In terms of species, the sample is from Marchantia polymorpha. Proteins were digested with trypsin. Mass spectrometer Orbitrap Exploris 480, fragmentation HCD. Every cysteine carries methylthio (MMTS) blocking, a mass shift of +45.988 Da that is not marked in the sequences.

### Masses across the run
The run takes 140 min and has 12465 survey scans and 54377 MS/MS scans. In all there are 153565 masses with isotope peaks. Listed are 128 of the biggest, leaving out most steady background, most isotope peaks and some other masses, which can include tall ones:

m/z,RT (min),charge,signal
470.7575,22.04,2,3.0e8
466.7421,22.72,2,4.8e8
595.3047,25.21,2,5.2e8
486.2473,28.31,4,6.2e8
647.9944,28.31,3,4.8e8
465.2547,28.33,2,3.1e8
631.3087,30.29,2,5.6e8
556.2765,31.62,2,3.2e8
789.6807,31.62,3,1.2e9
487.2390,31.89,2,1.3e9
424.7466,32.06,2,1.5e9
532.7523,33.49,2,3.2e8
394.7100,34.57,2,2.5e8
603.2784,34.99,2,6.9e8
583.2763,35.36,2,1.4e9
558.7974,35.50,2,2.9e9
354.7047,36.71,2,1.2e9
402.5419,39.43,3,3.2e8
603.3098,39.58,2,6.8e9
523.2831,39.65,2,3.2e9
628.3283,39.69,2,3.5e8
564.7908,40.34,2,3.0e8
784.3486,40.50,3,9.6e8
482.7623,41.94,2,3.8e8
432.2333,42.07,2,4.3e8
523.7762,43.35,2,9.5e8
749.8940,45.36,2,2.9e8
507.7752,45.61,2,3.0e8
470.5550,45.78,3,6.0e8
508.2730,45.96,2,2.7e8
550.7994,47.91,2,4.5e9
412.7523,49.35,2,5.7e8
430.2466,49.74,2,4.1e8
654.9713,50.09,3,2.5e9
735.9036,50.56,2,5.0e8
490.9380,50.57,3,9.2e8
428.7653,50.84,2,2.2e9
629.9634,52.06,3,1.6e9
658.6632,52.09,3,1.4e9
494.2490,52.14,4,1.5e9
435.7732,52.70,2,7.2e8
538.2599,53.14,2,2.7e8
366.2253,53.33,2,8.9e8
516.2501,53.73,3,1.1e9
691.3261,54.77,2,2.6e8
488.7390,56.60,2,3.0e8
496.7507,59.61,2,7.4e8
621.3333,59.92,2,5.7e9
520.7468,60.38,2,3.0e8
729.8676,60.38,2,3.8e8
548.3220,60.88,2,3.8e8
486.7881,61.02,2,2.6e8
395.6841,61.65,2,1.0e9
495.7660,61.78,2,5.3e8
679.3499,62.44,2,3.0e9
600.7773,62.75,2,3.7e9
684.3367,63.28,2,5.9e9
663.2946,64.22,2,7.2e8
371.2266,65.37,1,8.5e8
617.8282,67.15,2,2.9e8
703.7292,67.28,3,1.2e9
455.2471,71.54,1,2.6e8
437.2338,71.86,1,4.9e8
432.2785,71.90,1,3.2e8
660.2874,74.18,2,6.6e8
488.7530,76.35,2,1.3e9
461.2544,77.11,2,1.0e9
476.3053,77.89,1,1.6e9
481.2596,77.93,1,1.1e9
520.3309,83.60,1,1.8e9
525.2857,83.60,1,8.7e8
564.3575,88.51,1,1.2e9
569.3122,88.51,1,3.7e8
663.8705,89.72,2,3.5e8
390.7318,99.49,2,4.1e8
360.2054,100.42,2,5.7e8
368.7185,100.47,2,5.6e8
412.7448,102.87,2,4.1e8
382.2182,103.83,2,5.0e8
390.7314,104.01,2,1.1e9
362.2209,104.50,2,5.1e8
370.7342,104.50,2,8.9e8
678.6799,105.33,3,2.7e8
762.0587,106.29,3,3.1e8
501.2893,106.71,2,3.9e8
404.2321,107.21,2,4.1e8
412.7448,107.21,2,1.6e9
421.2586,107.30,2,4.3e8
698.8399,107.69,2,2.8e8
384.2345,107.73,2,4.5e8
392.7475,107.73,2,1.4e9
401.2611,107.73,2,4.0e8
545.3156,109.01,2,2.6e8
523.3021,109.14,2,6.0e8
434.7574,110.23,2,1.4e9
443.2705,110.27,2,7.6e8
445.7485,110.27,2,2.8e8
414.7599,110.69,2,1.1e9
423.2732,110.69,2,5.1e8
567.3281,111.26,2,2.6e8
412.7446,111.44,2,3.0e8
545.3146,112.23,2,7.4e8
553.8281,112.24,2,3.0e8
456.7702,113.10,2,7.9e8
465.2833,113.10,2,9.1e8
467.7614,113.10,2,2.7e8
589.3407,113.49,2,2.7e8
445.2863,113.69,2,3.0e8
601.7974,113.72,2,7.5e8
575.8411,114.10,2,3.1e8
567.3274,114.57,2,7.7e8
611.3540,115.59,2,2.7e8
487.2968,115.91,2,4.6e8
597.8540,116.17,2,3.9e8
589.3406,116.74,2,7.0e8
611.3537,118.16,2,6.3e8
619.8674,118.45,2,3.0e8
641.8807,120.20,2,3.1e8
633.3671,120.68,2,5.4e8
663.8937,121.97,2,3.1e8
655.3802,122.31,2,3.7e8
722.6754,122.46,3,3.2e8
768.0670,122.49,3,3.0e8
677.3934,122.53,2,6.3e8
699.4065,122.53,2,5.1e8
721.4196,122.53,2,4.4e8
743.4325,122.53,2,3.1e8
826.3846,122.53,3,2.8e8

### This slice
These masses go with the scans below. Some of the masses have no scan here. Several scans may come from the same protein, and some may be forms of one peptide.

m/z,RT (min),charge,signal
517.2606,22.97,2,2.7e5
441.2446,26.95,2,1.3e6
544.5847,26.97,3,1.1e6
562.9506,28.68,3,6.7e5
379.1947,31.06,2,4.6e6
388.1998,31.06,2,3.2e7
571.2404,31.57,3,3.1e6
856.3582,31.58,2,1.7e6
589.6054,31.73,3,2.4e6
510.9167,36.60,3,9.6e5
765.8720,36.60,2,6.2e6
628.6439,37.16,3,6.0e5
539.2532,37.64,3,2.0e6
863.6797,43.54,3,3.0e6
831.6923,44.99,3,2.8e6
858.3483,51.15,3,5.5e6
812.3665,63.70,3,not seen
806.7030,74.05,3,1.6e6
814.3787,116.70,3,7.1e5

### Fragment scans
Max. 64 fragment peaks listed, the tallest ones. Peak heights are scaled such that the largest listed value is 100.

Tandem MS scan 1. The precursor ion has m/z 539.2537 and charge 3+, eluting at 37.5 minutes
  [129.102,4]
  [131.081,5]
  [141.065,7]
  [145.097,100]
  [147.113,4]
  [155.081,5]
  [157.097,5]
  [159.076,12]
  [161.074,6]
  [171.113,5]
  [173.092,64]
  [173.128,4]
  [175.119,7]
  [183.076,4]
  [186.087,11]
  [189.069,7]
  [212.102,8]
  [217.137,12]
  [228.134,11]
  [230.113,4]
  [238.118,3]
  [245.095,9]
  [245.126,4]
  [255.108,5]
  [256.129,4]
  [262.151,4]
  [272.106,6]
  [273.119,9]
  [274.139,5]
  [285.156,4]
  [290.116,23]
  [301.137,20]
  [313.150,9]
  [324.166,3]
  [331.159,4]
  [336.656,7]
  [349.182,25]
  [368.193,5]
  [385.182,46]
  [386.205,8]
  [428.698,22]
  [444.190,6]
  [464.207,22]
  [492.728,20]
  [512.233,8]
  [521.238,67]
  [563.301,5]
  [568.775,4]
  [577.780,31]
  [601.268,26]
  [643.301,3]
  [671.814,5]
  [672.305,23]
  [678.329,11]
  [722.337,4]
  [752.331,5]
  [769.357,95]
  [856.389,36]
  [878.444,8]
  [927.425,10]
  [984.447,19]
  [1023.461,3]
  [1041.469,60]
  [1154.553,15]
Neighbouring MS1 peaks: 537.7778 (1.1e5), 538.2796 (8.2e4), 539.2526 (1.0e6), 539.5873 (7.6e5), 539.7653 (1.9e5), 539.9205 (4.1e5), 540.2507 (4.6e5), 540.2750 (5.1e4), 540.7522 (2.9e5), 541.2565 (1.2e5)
What each peak is: a2 145.097; y7 769.357; y11(2+) 521.238; b2 173.092; y11 1041.469; y7(2+) 385.182; y8 856.389; y12(2+) 577.780; y5 601.268; y3 349.182; y6 672.305; internal-TGM 290.116; y8(2+) 428.698; y4 464.207; y10(2+) 492.728; y5(2+) 301.137; y10 984.447; y12 1154.553; internal-TG 159.076; internal-LGG 228.134; internal-GGA 186.087; y9 927.425; internal-GGAS 273.119; b4-H2O 313.150; y11-H2O(2+) 512.233; internal-ATG-H2O 212.102; internal-GM 189.069; y1 175.119; y6(2+) 336.656; internal-TG-H2O 141.065; internal-TGM-H2O 272.106; b5-H2O 444.190; internal-GM-CO 161.074; y14(2+) 671.814; internal-LG 171.113; y7-NH3 752.331; b3 274.139; b2-H2O 155.081; internal-TG-CO 131.081; y15(2+) 722.337; b4 331.159; y12-H2O(2+) 568.775; y2 262.151; y2-NH3 245.126; internal-ATG 230.113; b3-H2O 256.129; y13(2+) 643.301; y11-H2O 1023.461
Likeliest peptide: TATGMLGGASPAHDSSR (very strong, 99%)
From: RIN4 pathogenic type III effector avirulence factor Avr cleavage site domain-containing protein (AXG93_4689s1490, A0A176WMZ1)

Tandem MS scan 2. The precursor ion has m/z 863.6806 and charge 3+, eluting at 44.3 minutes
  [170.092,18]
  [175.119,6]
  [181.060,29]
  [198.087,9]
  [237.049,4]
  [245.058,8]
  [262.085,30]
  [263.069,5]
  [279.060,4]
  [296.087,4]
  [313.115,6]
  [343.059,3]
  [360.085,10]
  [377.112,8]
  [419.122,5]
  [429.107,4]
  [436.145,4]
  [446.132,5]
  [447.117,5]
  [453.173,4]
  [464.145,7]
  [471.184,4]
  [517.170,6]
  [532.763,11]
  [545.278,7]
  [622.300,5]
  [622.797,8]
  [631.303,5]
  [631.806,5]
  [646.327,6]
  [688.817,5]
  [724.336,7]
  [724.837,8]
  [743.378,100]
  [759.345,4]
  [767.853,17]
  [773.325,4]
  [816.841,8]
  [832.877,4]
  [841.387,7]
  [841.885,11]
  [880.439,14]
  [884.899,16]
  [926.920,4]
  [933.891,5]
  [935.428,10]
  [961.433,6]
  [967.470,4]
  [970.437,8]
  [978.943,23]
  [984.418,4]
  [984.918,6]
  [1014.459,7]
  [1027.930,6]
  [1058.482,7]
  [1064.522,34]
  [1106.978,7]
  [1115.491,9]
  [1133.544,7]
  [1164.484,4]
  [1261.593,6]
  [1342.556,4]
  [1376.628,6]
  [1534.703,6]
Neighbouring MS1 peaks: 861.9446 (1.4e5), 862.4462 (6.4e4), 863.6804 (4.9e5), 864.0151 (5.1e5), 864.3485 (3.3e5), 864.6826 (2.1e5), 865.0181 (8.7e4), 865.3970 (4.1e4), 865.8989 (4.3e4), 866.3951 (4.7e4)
What each peak is: y7 743.378; y10 1064.522; b2 262.085; y19-H3PO4(2+) 978.943; y15-H3PO4(2+) 767.853; y17-H3PO4(2+) 884.899; y8 880.439; y10(2+) 532.763; y16-H3PO4(2+) 13C 841.885; y18-H3PO4(2+) 935.428; b3-NH3 360.085; b2-CH4SO 198.087; y22-H3PO4(2+) 1115.491; y14-H3PO4(2+) 13C 724.837; y15(2+) 816.841; b3 377.112; b2-NH3 245.058; y5 545.278; y14-H3PO4(2+) 724.336; y11-H3PO4 1133.544; b4 464.145; y16-H3PO4(2+) 841.387; y20-H3PO4(2+) 1014.459; y19(2+) 1027.930; y1 175.119; b3-CH4SO 313.115; b5-H2O 517.170; y12-H3PO4 1261.593; y13-H3PO4 1376.628; y15-H3PO4 1534.703; y18(2+) 13C 984.918; y6 646.327; b4-H2O 446.132; b4-NH3 447.117; y13-H3PO4(2+) 688.817; internal-M[Oxidation]D 263.069; y17(2+) 933.891; y12-H3PO4(2+) 13C 631.806; y12-H3PO4(2+) 631.303; y14(2+) 773.325; b5-CH4SO 471.184; y18(2+) 984.418; y9 967.470; y22(2+) 1164.484; y12-NH3 1342.556
Likeliest peptide: NM[Oxidation]DSASTSFSADQS[Phospho]PSHPTGNQAR (very strong, 98%)
From: RIN4 pathogenic type III effector avirulence factor Avr cleavage site domain-containing protein (AXG93_4689s1490, A0A176WMZ1)

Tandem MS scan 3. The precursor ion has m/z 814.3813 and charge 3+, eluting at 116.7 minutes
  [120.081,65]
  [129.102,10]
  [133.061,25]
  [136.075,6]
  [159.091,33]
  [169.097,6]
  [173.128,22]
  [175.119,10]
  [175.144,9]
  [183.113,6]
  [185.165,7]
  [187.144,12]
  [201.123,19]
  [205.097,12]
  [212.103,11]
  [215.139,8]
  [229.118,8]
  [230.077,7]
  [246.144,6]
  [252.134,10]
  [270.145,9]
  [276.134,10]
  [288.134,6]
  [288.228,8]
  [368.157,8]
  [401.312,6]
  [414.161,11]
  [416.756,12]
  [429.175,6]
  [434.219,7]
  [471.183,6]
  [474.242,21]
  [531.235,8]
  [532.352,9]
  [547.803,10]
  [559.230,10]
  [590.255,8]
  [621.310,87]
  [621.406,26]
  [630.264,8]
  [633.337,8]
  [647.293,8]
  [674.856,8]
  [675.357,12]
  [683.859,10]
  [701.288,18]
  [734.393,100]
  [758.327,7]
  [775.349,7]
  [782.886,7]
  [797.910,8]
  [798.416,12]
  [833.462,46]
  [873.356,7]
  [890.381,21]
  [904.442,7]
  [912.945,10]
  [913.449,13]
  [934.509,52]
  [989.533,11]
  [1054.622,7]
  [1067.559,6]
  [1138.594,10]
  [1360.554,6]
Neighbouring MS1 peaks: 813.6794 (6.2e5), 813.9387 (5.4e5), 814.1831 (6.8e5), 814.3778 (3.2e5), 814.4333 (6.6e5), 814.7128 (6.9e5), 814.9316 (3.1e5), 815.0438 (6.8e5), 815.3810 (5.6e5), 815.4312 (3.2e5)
What each peak is: y6 734.393; y5 621.310; imm. F 120.081; y8 934.509; y7 833.462; imm. W 159.091; internal-TV-CO 173.128; b8 890.381; y4 474.242; internal-TV 201.123; b2 205.097; internal-PGSGD 414.161; b3 276.134; y10 1138.594; y1 175.119; b5-NH3 559.230; b6-NH3 630.264; b6 647.293; internal-GDG 230.077; b7-NH3 758.327; b7 775.349; b8-NH3 873.356; internal-PGSGDG 471.183; internal-TV-H2O 183.113; b14 1360.554; internal-NAQD 429.175
Likeliest peptide: FGAWNAQDPGSGDGFTVIFNNAR (very strong, 99%)
From: RIN4 pathogenic type III effector avirulence factor Avr cleavage site domain-containing protein (AXG93_4689s1490, A0A176WMZ1)

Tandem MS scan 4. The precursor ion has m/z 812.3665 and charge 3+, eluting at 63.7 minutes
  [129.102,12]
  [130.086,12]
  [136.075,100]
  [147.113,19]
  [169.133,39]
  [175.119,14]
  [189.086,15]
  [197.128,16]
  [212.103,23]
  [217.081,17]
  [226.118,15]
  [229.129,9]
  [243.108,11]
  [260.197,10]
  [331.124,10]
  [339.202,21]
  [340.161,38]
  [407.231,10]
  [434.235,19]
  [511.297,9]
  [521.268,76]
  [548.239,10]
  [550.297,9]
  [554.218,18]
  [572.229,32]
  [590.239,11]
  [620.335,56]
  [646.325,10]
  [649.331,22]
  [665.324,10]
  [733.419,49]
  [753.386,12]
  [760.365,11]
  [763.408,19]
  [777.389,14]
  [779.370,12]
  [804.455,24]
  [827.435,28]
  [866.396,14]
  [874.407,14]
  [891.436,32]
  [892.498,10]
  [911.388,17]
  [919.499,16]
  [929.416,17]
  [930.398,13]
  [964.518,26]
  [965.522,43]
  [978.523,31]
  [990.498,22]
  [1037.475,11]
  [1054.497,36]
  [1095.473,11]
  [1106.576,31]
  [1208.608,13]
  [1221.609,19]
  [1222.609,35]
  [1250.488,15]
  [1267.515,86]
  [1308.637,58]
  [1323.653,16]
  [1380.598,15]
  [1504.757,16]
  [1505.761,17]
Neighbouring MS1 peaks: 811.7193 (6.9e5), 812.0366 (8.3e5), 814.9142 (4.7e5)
What each peak is: imm. Y 136.075; b12 1267.515; y4 521.268; internal-QPN 340.161; y8 1054.497; y7 891.436; y7-CH4SO 827.435; y5 649.331; y8-CH4SO 990.498; b3 339.202; y1 147.113; b13 1380.598; b12-NH3 1250.488; b8 866.396; y6 777.389; y7-NH3 874.407; b7 779.370; y1-H2O 129.102; y1-NH3 130.086; b10 1095.473; y6-NH3 760.365; y8-NH3 1037.475; y3 407.231; b6 665.324; y2 260.197; b5 550.297
Likeliest peptide: IPQPNDNSNDGDLYNQQNM[Oxidation]LK via the M+1 peak (very strong, 99%)
From: RIN4 pathogenic type III effector avirulence factor Avr cleavage site domain-containing protein (AXG93_4689s1490, A0A176WMZ1)

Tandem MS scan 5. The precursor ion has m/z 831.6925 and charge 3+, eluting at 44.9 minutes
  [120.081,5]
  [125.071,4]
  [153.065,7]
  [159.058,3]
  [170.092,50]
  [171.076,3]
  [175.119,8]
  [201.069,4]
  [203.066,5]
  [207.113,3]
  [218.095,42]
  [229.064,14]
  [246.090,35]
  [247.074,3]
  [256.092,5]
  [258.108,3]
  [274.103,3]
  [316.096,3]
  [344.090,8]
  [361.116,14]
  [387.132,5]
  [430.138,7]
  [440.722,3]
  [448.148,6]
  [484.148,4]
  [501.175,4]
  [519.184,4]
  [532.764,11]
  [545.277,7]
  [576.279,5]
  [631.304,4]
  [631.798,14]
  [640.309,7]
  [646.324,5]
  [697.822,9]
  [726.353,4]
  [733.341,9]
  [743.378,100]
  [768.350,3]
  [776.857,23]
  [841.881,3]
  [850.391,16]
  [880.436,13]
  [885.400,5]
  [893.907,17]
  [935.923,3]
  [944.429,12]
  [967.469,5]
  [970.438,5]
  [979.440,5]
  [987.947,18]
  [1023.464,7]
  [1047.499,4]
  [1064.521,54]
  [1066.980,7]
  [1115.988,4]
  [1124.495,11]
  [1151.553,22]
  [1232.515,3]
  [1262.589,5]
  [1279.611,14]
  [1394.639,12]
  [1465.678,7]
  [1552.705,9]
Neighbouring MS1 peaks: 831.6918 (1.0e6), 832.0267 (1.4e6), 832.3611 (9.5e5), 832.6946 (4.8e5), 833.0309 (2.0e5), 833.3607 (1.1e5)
Compared with scan 2, the neutral mass is about 95.96 Da lighter. Shared peaks include that scan's y1, y5, y6, y7, y8, y9, y10 and y10(2+).
What each peak is: y7 743.378; y10 1064.521; a2 218.095; b2 246.090; y15(2+) 776.857; y11 1151.553; y19(2+) 987.947; y17(2+) 893.907; y16(2+) 850.391; b3 361.116; b2-NH3 229.064; y12-NH3(2+) 631.798; y12 1279.611; y8 880.436; y18(2+) 944.429; y13 1394.639; y22(2+) 1124.495; y10(2+) 532.764; y15 1552.705; y14(2+) 733.341; y13(2+) 697.822; b3-NH3 344.090; y1 175.119; y14 1465.678; y20(2+) 1023.464; y12(2+) 640.309; y21(2+) 1066.980; b4-H2O 430.138; y5 545.277; b4 448.148; y9 967.469; y11(2+) 576.279; internal-DSA-H2O 256.092; internal-DS 203.066; y6 646.324; y17-NH3(2+) 885.400; y12-NH3 1262.589; y19-NH3(2+) 979.440; imm. F 120.081; y12-H2O(2+) 631.304; b5-H2O 501.175; y7-NH3 726.353; y10-NH3 1047.499; y22-NH3(2+) 1115.988; b5 519.184; y16-NH3(2+) 841.881; y15-NH3(2+) 768.350; y18-NH3(2+) 935.923; internal-MD 247.074; y8(2+) 440.722; internal-DSA 274.103
Likeliest peptide: NMDSASTSFSADQSPSHPTGNQAR (very strong, 99%)
From: RIN4 pathogenic type III effector avirulence factor Avr cleavage site domain-containing protein (AXG93_4689s1490, A0A176WMZ1)

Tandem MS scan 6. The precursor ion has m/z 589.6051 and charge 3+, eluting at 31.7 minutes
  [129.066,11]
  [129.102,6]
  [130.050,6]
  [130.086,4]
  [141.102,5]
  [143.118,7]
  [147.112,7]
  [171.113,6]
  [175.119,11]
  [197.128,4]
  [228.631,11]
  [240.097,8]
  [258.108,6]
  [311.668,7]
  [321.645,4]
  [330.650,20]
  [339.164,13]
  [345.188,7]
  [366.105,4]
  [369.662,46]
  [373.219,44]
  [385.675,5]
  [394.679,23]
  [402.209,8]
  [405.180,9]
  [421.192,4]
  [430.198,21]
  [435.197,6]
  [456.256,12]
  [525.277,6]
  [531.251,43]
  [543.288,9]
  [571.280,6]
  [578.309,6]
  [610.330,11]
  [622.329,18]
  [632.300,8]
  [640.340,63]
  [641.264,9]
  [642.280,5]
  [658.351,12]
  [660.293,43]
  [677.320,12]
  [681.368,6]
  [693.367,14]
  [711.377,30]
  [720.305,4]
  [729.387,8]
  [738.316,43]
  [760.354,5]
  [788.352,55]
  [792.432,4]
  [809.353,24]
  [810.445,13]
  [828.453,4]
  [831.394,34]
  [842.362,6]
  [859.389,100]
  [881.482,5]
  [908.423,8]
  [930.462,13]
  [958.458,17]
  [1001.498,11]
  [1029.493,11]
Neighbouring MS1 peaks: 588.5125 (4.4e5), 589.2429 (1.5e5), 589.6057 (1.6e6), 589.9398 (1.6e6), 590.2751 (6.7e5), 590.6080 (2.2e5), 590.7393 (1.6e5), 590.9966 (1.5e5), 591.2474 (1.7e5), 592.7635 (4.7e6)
What each peak is: b8 859.389; y6-H3PO4 640.340; b7 788.352; y6(2+) 369.662; y3 373.219; y6 738.316; b5 531.251; b6 660.293; a8 831.394; y7-H3PO4 711.377; y7 809.353; b7(2+) 394.679; b8(2+) 430.198; b6(2+) 330.650; b9 958.458; a9 930.462; y8-H3PO4 810.445; y4-H3PO4 456.256; b10 1029.493; y1 175.119; a10 1001.498; y4-H3PO4(2+) 228.631; y5-H3PO4 543.288; y5 641.264; y7(2+) 405.180; y8 908.423; b4 402.209; internal-EQ-H2O 240.097; a6 632.300; internal-AV-CO 143.118; b3 345.188; internal-AV 171.113; b8-NH3 842.362; internal-EQ 258.108; a7 760.354; y9-H3PO4 881.482; b6-H2O 642.280; b7-H2O(2+) 385.675; y6-H2O 720.305; internal-PST[Phospho] 366.105; b6-H2O(2+) 321.645; b8-H2O(2+) 421.192
Likeliest peptide: RSTGEEQAVAPST[Phospho]PTR (strong, 95%)
From: RIN4 pathogenic type III effector avirulence factor Avr cleavage site domain-containing protein (AXG93_4689s1490, A0A176WMZ1)

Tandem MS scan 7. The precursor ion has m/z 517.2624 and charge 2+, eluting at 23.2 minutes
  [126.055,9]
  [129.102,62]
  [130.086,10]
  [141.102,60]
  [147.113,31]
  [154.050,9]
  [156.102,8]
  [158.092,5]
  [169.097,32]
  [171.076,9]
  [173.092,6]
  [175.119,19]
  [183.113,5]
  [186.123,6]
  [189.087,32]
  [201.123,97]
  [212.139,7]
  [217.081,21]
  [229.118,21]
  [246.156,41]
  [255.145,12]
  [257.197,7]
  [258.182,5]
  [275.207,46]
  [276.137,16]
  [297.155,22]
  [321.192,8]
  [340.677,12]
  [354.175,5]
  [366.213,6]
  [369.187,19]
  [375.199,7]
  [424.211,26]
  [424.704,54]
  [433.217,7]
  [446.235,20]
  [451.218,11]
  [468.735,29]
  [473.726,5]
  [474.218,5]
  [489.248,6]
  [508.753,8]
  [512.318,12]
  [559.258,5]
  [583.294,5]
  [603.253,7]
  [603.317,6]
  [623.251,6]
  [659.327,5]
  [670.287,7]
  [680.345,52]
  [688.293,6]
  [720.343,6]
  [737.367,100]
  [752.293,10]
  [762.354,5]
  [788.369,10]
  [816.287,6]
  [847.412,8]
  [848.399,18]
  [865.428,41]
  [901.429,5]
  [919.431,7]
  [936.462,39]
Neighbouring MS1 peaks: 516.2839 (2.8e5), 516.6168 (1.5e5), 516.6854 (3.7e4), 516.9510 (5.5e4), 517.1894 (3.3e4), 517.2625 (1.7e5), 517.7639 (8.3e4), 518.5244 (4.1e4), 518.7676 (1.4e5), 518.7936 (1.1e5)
What each peak is: y7 737.367; a2 141.102; y8-NH3(2+) 424.704; y6 680.345; y8 865.428; y2 246.156; y9 936.462; b2 169.097; y9(2+) 468.735; y8-H2O(2+) 424.211; b3 297.155; y4 446.235; y7(2+) 369.187; y1 175.119; y8-NH3 848.399; y6(2+) 340.677; b8 788.369; precursor-NH3(2+) 508.753; y8-H2O 847.412; y9-NH3 919.431; y8(2+) 433.217; y3 375.199; y7-NH3 720.343; y5 583.294; b7 659.327; b4 354.175; y1-NH3 158.092
Likeliest peptide: PAQGPHAEAR (very strong, 99%)
From: RIN4 pathogenic type III effector avirulence factor Avr cleavage site domain-containing protein (AXG93_4689s1490, A0A176WMZ1)

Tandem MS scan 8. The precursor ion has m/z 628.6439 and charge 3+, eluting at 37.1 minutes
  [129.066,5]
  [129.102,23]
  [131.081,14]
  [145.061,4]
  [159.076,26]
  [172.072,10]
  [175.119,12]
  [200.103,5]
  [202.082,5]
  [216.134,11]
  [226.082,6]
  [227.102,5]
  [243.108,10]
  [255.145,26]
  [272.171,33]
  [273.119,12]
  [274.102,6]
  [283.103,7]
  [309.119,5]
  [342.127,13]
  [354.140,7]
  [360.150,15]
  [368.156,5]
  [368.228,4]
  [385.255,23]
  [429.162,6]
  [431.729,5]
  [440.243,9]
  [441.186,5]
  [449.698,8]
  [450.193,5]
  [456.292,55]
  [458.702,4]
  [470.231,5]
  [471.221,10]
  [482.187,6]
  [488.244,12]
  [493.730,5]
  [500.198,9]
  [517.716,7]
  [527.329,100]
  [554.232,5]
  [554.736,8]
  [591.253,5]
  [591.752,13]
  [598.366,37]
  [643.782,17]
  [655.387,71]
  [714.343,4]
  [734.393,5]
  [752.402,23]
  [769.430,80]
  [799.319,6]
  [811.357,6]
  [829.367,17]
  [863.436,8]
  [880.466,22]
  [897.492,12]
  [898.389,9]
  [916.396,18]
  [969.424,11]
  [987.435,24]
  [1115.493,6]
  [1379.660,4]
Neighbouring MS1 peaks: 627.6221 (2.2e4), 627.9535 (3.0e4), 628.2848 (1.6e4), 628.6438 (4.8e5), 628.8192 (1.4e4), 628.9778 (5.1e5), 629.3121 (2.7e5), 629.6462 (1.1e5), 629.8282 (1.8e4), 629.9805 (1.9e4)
What each peak is: y5 527.329; y8 769.430; y7 655.387; y4 456.292; y6 598.366; y2 272.171; y2-NH3 255.145; b2 159.076; b10 987.435; y3 385.255; y8-NH3 752.402; y9-NH3 880.466; b9 916.396; b13(2+) 643.782; b8 829.367; b4 360.150; a2 131.081; internal-PED 342.127; y9 897.492; y1 175.119; b5 488.244; b3 273.119; b10-H2O 969.424; internal-SK 216.134; b5-NH3 471.221; internal-QN 243.108; internal-GN 172.072; b9-H2O 898.389; internal-PEDSA 500.198; b9-H2O(2+) 449.698; y17(2+) 863.436; internal-DSA 274.102; b11 1115.493; internal-PEDS 429.162; b8-H2O 811.357; internal-NS 202.082; internal-AQ 200.103; b9-NH3(2+) 450.193; b5-H2O 470.231; internal-PE 227.102; internal-GA 129.066; b7 714.343; y3-NH3 368.228; y14-NH3 1379.660; b9(2+) 458.702
Likeliest peptide: TGNSKPEDSAQNGAAALPR (very strong, 99%)
From: RIN4 pathogenic type III effector avirulence factor Avr cleavage site domain-containing protein (AXG93_4689s1490, A0A176WMZ1)

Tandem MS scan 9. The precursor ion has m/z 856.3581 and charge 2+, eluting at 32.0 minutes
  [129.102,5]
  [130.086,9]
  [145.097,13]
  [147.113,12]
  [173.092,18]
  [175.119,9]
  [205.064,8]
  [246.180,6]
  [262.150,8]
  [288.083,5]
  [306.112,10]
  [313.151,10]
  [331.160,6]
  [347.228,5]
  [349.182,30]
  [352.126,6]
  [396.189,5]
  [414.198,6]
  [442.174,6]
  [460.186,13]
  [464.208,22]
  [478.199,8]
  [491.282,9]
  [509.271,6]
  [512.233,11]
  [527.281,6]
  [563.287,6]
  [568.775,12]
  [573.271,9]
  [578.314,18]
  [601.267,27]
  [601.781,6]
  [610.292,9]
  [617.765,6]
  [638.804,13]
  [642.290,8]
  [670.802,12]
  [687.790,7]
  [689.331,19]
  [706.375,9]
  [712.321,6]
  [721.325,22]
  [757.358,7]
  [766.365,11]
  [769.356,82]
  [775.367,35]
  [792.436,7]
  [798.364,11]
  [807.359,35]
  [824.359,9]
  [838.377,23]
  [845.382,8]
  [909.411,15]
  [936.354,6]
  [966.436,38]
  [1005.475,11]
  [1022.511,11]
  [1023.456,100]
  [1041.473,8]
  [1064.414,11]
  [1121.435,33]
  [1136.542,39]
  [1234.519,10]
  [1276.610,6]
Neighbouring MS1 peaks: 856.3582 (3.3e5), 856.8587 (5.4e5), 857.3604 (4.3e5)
Relative to scan 1, this peptide measures about 95.96 Da heavier. Shared peaks include that scan's b2, b4, y1, y2, y3, y4, y5 and y7.
What each peak is: y11-H3PO4 1023.456; y7 769.356; y12-H3PO4 1136.542; y10-H3PO4 966.436; y11 1121.435; y3 349.182; y5 601.267; y8-H3PO4 838.377; y4 464.208; y15-H3PO4(2+) 721.325; b2 173.092; y9-H3PO4 909.411; a2 145.097; b5-H2O 460.186; y14-H3PO4(2+) 670.802; y12-H3PO4(2+) 568.775; y10 1064.414; y11-H3PO4(2+) 512.233; b4-H2O 313.151; internal-TGM[Oxidation] 306.112; y12 1234.519; precursor-CH4SO(2+) 824.359; y1 175.119; b6-H2O 573.271; y2 262.150; b10-H3PO4 845.382; y13-H3PO4(2+) 642.290; internal-GM[Oxidation] 205.064; b5 478.199; b5-CH4SO 414.198; b6-CH4SO 527.281; y8 936.354; b4 331.160; y12(2+) 617.765
Likeliest peptide: TATGM[Oxidation]LGGAS[Phospho]PAHDSSR (very strong, 99%)
From: RIN4 pathogenic type III effector avirulence factor Avr cleavage site domain-containing protein (AXG93_4689s1490, A0A176WMZ1)

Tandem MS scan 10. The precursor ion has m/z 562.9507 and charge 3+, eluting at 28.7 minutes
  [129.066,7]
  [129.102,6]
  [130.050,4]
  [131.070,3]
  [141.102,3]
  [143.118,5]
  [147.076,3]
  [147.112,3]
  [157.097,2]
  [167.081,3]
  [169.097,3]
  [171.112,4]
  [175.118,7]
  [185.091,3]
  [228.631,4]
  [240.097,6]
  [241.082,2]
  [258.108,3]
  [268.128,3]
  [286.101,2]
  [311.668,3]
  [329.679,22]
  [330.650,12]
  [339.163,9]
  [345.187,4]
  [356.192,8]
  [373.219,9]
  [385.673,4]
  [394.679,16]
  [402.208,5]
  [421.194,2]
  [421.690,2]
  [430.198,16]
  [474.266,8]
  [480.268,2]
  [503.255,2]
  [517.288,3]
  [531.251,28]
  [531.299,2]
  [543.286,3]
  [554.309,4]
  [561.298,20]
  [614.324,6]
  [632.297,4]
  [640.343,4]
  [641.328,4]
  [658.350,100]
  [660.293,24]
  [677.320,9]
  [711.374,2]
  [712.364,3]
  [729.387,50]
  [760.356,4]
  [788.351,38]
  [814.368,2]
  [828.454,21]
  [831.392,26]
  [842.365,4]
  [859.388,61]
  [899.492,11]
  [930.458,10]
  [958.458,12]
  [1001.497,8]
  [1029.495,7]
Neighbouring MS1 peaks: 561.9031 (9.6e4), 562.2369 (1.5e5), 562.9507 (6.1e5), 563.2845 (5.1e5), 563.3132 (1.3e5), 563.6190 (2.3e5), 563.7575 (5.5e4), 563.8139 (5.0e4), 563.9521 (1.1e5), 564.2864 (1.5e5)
Relative to scan 6, the neutral mass is about 79.96 Da lighter. Shared peaks include scan 6's b7, b7(2+), b8, b8(2+), b9, b10, y1 and y3. Moved by the same mass, divided by the ion's charge: that scan's y5 to 561.298, y6 to 658.350, y6(2+) to 329.679, y7 to 729.387, y8 to 828.454.
What each peak is: y6 658.350; b8 859.388; y7 729.387; b7 788.351; b5 531.251; a8 831.392; b6 660.293; y6(2+) 329.679; y8 828.454; y5 561.298; b7(2+) 394.679; b8(2+) 430.198; b6(2+) 330.650; b9 958.458; y9 899.492; a9 930.458; y3 373.219; y4 474.266; y3-NH3 356.192; a10 1001.497; b10 1029.495; y1 175.118; internal-EQ-H2O 240.097; internal-AV-CO 143.118; b4 402.208; y6-H2O 640.343; y4-H2O(2+) 228.631; a6 632.297; internal-AV 171.112; y6-NH3 641.328; b3 345.187; a7 760.356; b8-NH3 842.365; b7-H2O(2+) 385.673; internal-EQ 258.108; internal-PS 185.091; y7-NH3 712.364; internal-AP 169.097; internal-PS-H2O 167.081; y5-H2O 543.286; internal-AP-CO 141.102; y7-H2O 711.374; a5 503.255; internal-PS-CO 157.097; b8-H2O(2+) 421.194
Likeliest peptide: RSTGEEQAVAPSTPTR (very strong, 99%)
From: RIN4 pathogenic type III effector avirulence factor Avr cleavage site domain-containing protein (AXG93_4689s1490, A0A176WMZ1)

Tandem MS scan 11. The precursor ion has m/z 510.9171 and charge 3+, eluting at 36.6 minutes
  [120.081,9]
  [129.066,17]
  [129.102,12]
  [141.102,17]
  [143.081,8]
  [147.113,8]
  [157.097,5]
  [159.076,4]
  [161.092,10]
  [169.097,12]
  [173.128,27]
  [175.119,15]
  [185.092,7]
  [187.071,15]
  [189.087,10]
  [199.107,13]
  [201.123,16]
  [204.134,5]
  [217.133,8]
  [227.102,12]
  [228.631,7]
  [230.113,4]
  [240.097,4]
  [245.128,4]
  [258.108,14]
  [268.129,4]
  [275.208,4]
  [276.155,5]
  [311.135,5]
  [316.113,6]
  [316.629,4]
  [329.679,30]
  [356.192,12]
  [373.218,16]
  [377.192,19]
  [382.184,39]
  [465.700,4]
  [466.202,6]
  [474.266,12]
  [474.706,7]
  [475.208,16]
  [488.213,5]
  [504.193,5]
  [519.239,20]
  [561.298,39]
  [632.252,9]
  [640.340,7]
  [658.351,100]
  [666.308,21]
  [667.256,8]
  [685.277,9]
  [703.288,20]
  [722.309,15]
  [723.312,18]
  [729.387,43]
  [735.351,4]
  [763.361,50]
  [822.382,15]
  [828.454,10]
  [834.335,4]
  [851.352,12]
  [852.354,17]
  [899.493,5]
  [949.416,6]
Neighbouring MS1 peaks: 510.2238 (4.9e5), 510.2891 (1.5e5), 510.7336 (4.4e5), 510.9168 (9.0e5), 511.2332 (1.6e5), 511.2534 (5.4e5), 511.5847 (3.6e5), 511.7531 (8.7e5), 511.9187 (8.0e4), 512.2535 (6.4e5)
Against scan 10, this peptide measures about 156.10 Da lighter. Shared peaks include that scan's y3, y4, y5, y6, y6(2+), y7, y8 and y9. Shifted by that mass: scan 10's b3 to 189.087 (b2 here), b6 to 504.193 (b5 here), b7 to 632.252 (b6 here), b8 to 703.288 (b7 here).
What each peak is: y6 658.351; y7 729.387; y5 561.298; y6(2+) 329.679; b7 703.288; internal-AP-CO 141.102; y3 373.218; y1 175.119; internal-GE 187.071; internal-TP 199.107; y4 474.266; internal-AP 169.097; y3-NH3 356.192; a2 161.092; y8 828.454; b2 189.087; b7-H2O 685.277; b6 632.252; y6-H2O 640.340; y4-H2O(2+) 228.631; internal-PS 185.092; internal-GEE 316.113; b5 504.193; internal-PS-CO 157.097; y9 899.493; internal-TG 159.076
Likeliest peptide: STGEEQAVAPSTPTR (very strong, 99%)
From: RIN4 pathogenic type III effector avirulence factor Avr cleavage site domain-containing protein (AXG93_4689s1490, A0A176WMZ1)
Likely co-fragmented peptide: AGEPFGGEEK, charge 2, m/z 510.73; its peaks: b2 129.066; y1 147.113; b3 258.108; y2 276.155; y5 519.239; y6 666.308; y7 763.361

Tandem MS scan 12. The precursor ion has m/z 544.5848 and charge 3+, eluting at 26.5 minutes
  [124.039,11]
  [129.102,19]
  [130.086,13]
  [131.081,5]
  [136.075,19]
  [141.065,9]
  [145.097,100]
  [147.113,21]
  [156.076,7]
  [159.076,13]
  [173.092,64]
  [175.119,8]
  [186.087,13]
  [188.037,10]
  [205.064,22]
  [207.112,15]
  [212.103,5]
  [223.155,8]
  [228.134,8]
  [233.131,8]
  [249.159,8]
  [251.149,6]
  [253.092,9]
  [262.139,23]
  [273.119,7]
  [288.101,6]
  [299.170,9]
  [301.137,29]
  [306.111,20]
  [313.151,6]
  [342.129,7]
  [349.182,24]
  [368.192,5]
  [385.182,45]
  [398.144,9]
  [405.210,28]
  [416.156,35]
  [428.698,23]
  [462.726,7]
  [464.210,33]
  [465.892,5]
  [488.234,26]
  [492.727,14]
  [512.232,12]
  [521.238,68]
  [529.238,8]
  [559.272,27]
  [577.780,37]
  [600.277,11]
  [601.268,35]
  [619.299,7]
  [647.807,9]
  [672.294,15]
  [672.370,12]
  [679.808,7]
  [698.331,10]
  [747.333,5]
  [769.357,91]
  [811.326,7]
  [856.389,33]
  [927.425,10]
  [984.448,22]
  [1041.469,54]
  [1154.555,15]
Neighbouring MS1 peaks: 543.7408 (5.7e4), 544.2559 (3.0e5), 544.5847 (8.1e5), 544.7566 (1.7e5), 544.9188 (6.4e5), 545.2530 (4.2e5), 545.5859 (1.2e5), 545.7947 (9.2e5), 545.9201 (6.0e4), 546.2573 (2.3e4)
Against scan 1, the neutral mass is about 15.99 Da heavier. Recurring here: that scan's y8(2+), y9, y10, y10(2+), y11, y11(2+), y12 and y12(2+). Moved by the same mass, divided by the ion's charge: that scan's y14(2+) to 679.808.
What each peak is: a2 145.097; y7 769.357; y11(2+) 521.238; b2 173.092; y11 1041.469; y7(2+) 385.182; y12(2+) 577.780; y5 601.268; y8 856.389; y4 464.210; y5(2+) 301.137; y3 349.182; y8(2+) 428.698; internal-GM[Oxidation] 205.064; y10 984.448; internal-TGM[Oxidation] 306.111; y12 1154.555; y10(2+) 492.727; internal-GGA 186.087; internal-TG 159.076; y11-H2O(2+) 512.232; y9 927.425; internal-HD 253.092; y14-CH4SO(2+) 647.807; internal-TG-H2O 141.065; internal-LGGA 299.170; y1 175.119; internal-LGG 228.134; y14(2+) 679.808; internal-GGAS 273.119; b4-H2O 313.151; internal-TGM[Oxidation]-H2O 288.101; internal-TG-CO 131.081
Likeliest peptide: TATGM[Oxidation]LGGASPAHDSSR (very strong, 99%)
From: RIN4 pathogenic type III effector avirulence factor Avr cleavage site domain-containing protein (AXG93_4689s1490, A0A176WMZ1)

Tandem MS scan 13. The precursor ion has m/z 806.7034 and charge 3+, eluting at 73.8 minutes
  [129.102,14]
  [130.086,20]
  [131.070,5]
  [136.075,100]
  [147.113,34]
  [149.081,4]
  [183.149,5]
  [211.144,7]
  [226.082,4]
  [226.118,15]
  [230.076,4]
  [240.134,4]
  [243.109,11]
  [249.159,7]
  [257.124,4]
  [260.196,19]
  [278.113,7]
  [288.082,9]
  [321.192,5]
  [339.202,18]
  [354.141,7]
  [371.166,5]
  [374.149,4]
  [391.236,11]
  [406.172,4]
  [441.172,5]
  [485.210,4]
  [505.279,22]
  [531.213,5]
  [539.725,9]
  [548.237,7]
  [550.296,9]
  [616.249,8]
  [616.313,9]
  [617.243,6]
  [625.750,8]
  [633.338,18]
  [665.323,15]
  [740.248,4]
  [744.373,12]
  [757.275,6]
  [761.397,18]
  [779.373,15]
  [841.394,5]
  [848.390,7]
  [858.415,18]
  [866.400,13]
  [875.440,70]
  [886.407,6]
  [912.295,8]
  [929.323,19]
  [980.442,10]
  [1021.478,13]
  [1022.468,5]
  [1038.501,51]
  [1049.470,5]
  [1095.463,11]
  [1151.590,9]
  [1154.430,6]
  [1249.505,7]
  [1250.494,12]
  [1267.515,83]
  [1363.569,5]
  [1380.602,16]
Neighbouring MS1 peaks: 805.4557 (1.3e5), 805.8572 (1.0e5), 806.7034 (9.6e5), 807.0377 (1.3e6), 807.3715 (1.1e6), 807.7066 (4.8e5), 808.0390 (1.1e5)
What each peak is: imm. Y 136.075; b12 1267.515; y7 875.440; y8 1038.501; y1 147.113; y4 505.279; y1-NH3 130.086; y2 260.196; y6 761.397; b3 339.202; y7-NH3 858.415; y5 633.338; b13 1380.602; internal-PQ 226.118; b7 779.373; b6 665.323; y1-H2O 129.102; b8 866.400; y8-NH3 1021.478; y6-NH3 744.373; b12-NH3 1250.494; y3 391.236; internal-NQ 243.109; b10 1095.463; b9 980.442; b5 550.296; internal-DGD 288.082; y9 1151.590; y5-NH3 616.313; b12-H2O 1249.505; b8-H2O 848.390; b2 211.144; internal-YN 278.113; a2 183.149; b13-NH3 1363.569; internal-NQQ 371.166; internal-PNDN 441.172; b3-H2O 321.192; internal-ND 230.076; internal-YNQ 406.172; internal-NQQN 485.210; internal-QQ 257.124; internal-QNM 374.149
Likeliest peptide: IPQPNDNSNDGDLYNQQNMLK (strong, 95%)
From: RIN4 pathogenic type III effector avirulence factor Avr cleavage site domain-containing protein (AXG93_4689s1490, A0A176WMZ1)

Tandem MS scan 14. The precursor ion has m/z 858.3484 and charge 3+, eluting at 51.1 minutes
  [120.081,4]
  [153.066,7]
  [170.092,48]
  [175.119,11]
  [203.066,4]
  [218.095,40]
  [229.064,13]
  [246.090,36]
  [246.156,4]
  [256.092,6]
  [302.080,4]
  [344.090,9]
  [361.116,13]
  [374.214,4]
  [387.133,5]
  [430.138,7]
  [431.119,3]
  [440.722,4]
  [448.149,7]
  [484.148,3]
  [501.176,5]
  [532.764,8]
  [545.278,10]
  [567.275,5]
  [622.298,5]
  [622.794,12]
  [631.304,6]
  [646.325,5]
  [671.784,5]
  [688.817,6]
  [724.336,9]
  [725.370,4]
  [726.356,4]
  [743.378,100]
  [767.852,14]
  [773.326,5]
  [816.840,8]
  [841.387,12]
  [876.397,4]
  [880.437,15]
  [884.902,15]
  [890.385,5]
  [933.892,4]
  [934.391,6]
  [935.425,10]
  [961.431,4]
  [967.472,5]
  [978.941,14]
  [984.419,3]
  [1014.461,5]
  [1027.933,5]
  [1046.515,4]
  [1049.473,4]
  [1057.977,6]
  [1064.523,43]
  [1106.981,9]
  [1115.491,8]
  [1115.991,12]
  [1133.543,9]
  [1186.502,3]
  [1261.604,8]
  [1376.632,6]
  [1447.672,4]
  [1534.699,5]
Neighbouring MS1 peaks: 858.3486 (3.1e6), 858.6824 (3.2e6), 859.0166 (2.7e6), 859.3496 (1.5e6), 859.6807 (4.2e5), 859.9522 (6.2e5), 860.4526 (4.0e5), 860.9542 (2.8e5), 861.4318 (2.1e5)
Against scan 2, this peptide measures about 16.00 Da lighter. The peaks in common include that scan's y9, y10, y10(2+), y14(2+), y15(2+), y17(2+), y18(2+) and y19(2+). Moved by the same mass: that scan's b2 to 246.090, b3 to 361.116, b4 to 448.149.
What each peak is: y7 743.378; y10 1064.523; a2 218.095; b2 246.090; y17-H3PO4(2+) 884.902; y8 880.437; y19-H3PO4(2+) 978.941; y15-H3PO4(2+) 767.852; b3 361.116; b2-NH3 229.064; y16-H3PO4(2+) 841.387; y22-H3PO4(2+) 13C 1115.991; y1 175.119; y18-H3PO4(2+) 935.425; y5 545.278; y11-H3PO4 1133.543; y14-H3PO4(2+) 724.336; b3-NH3 344.090; y15(2+) 816.840; y10(2+) 532.764; y12-H3PO4 1261.604; y22-H3PO4(2+) 1115.491; b4 448.149; b4-H2O 430.138; y13-H3PO4(2+) 688.817; y21-H3PO4(2+) 1057.977; y13-H3PO4 1376.632; y12-H3PO4(2+) 631.304; y17(2+) 13C 934.391; y19(2+) 1027.933; y11-H3PO4(2+) 567.275; y12-NH3(2+) 671.784; y6 646.325; y9 967.472; y15-H3PO4 1534.699; y20-H3PO4(2+) 1014.461; y14(2+) 773.326; b5-H2O 501.176; y17(2+) 933.892; internal-DS 203.066; y7-H2O 725.370; y2 246.156; y8(2+) 440.722; y14-H3PO4 1447.672; imm. F 120.081; y3 374.214; y10-H2O 1046.515; y7-NH3 726.356; b4-NH3 431.119; y18(2+) 984.419
Likeliest peptide: NMDSASTSFSADQS[Phospho]PSHPTGNQAR (very strong, 99%)
From: RIN4 pathogenic type III effector avirulence factor Avr cleavage site domain-containing protein (AXG93_4689s1490, A0A176WMZ1)

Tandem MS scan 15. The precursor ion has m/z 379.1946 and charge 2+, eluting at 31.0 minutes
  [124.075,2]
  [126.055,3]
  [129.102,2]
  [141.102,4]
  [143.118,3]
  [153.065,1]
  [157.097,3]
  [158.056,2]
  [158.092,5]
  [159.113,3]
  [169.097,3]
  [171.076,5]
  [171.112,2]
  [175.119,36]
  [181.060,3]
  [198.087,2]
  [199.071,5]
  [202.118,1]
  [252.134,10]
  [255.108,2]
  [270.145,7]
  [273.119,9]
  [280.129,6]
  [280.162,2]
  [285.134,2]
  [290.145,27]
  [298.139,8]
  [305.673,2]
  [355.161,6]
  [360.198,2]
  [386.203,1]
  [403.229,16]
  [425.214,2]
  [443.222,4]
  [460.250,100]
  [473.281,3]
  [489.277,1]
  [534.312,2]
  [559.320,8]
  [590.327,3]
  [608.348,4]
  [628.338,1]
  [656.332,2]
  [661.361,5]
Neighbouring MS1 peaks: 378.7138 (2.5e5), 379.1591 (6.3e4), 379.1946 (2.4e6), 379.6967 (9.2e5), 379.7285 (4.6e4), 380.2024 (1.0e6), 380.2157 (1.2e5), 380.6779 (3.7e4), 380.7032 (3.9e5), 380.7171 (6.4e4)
What each peak is: y4 460.250; y1 175.119; y2 290.145; y3 403.229; y2-NH3 273.119; b3 298.139; y5 559.320; a3 270.145; b3-H2O 280.129; b4 355.161; a2 171.076; b2 199.071; y1-NH3 158.092; y4-NH3 443.222; internal-S[Dehydrated]V-CO 141.102; internal-GL-CO 143.118; internal-VG 157.097; b2-H2O 181.060; internal-S[Dehydrated]V 169.097; internal-GL 171.112; internal-VG-CO 129.102; y5(2+) 280.162; y3-NH3 386.203; y6 628.338
Likeliest peptide: ES[Dehydrated]VGLDR (moderate, 75%); E[Dehydrated]SVGLDR (very weak, 15%)
The peaks do not settle the modification site.
From: RIN4 pathogenic type III effector avirulence factor Avr cleavage site domain-containing protein (AXG93_4689s1490, A0A176WMZ1)

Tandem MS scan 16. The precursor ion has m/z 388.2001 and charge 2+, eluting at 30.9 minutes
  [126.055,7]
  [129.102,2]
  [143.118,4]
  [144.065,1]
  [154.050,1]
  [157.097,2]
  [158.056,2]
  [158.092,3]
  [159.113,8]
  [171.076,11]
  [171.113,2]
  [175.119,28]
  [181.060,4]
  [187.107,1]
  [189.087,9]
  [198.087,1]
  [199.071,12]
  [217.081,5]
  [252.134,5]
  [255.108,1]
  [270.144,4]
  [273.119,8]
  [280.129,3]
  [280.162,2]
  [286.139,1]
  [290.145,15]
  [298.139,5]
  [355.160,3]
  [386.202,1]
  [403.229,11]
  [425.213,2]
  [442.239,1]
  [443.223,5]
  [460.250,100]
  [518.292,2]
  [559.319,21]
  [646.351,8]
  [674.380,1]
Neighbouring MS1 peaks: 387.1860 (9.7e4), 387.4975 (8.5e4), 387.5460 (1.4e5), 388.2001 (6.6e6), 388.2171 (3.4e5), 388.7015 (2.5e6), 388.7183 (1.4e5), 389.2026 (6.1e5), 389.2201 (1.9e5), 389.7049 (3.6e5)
What each peak is: y4 460.250; y1 175.119; y5 559.319; y2 290.145; b2-H2O 199.071; y3 403.229; a2 189.087; y6 646.351; internal-SV-CO 159.113; y2-NH3 273.119; b2 217.081; b3-H2O 298.139; y4-NH3 443.223; internal-GL-CO 143.118; b4-H2O 355.160; y1-NH3 158.092; internal-GL 171.113; internal-VG 157.097; y5(2+) 280.162; internal-VG-CO 129.102; internal-SV 187.107; internal-GLD 286.139; y4-H2O 442.239; y3-NH3 386.202
Likeliest peptide: ESVGLDR (very strong, 99%)
From: RIN4 pathogenic type III effector avirulence factor Avr cleavage site domain-containing protein (AXG93_4689s1490, A0A176WMZ1)

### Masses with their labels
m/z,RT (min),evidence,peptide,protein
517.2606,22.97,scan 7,PAQGPHAEAR,RIN4 pathogenic type III effector avirulence factor Avr cleavage site domain-containing protein (A0A176WMZ1)
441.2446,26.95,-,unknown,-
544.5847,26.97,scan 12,TATGM[Oxidation]LGGASPAHDSSR,RIN4 pathogenic type III effector avirulence factor Avr cleavage site domain-containing protein (A0A176WMZ1)
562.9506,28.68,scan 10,RSTGEEQAVAPSTPTR,RIN4 pathogenic type III effector avirulence factor Avr cleavage site domain-containing protein (A0A176WMZ1)
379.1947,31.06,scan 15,ES[Dehydrated]VGLDR (site uncertain),RIN4 pathogenic type III effector avirulence factor Avr cleavage site domain-containing protein (A0A176WMZ1)
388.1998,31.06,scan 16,ESVGLDR,RIN4 pathogenic type III effector avirulence factor Avr cleavage site domain-containing protein (A0A176WMZ1)
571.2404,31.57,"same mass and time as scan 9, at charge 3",TATGM[Oxidation]LGGAS[Phospho]PAHDSSR,RIN4 pathogenic type III effector avirulence factor Avr cleavage site domain-containing protein (A0A176WMZ1)
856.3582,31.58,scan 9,TATGM[Oxidation]LGGAS[Phospho]PAHDSSR,RIN4 pathogenic type III effector avirulence factor Avr cleavage site domain-containing protein (A0A176WMZ1)
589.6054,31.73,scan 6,RSTGEEQAVAPST[Phospho]PTR,RIN4 pathogenic type III effector avirulence factor Avr cleavage site domain-containing protein (A0A176WMZ1)
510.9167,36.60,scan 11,STGEEQAVAPSTPTR,RIN4 pathogenic type III effector avirulence factor Avr cleavage site domain-containing protein (A0A176WMZ1)
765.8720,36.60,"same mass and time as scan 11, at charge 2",STGEEQAVAPSTPTR,RIN4 pathogenic type III effector avirulence factor Avr cleavage site domain-containing protein (A0A176WMZ1)
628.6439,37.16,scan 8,TGNSKPEDSAQNGAAALPR,RIN4 pathogenic type III effector avirulence factor Avr cleavage site domain-containing protein (A0A176WMZ1)
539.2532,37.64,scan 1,TATGMLGGASPAHDSSR,RIN4 pathogenic type III effector avirulence factor Avr cleavage site domain-containing protein (A0A176WMZ1)
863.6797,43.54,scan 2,NM[Oxidation]DSASTSFSADQS[Phospho]PSHPTGNQAR,RIN4 pathogenic type III effector avirulence factor Avr cleavage site domain-containing protein (A0A176WMZ1)
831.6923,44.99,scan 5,NMDSASTSFSADQSPSHPTGNQAR,RIN4 pathogenic type III effector avirulence factor Avr cleavage site domain-containing protein (A0A176WMZ1)
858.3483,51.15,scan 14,NMDSASTSFSADQS[Phospho]PSHPTGNQAR,RIN4 pathogenic type III effector avirulence factor Avr cleavage site domain-containing protein (A0A176WMZ1)
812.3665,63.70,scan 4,IPQPNDNSNDGDLYNQQNM[Oxidation]LK via the M+1 peak,RIN4 pathogenic type III effector avirulence factor Avr cleavage site domain-containing protein (A0A176WMZ1)
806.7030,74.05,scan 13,IPQPNDNSNDGDLYNQQNMLK,RIN4 pathogenic type III effector avirulence factor Avr cleavage site domain-containing protein (A0A176WMZ1)
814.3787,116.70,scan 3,FGAWNAQDPGSGDGFTVIFNNAR,RIN4 pathogenic type III effector avirulence factor Avr cleavage site domain-containing protein (A0A176WMZ1)

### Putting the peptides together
- Scans 1, 2, 3, 4, 5, 6, 7, 8, 9, 10, 11, 12, 13, 14, 15 and 16: 9 peptides of RIN4 pathogenic type III effector avirulence factor Avr cleavage site domain-containing protein (AXG93_4689s1490, A0A176WMZ1). These scans cover residues 119-128, 149-179, 181-197, 200-215, 221-262 and 273-293 of its 425 residues.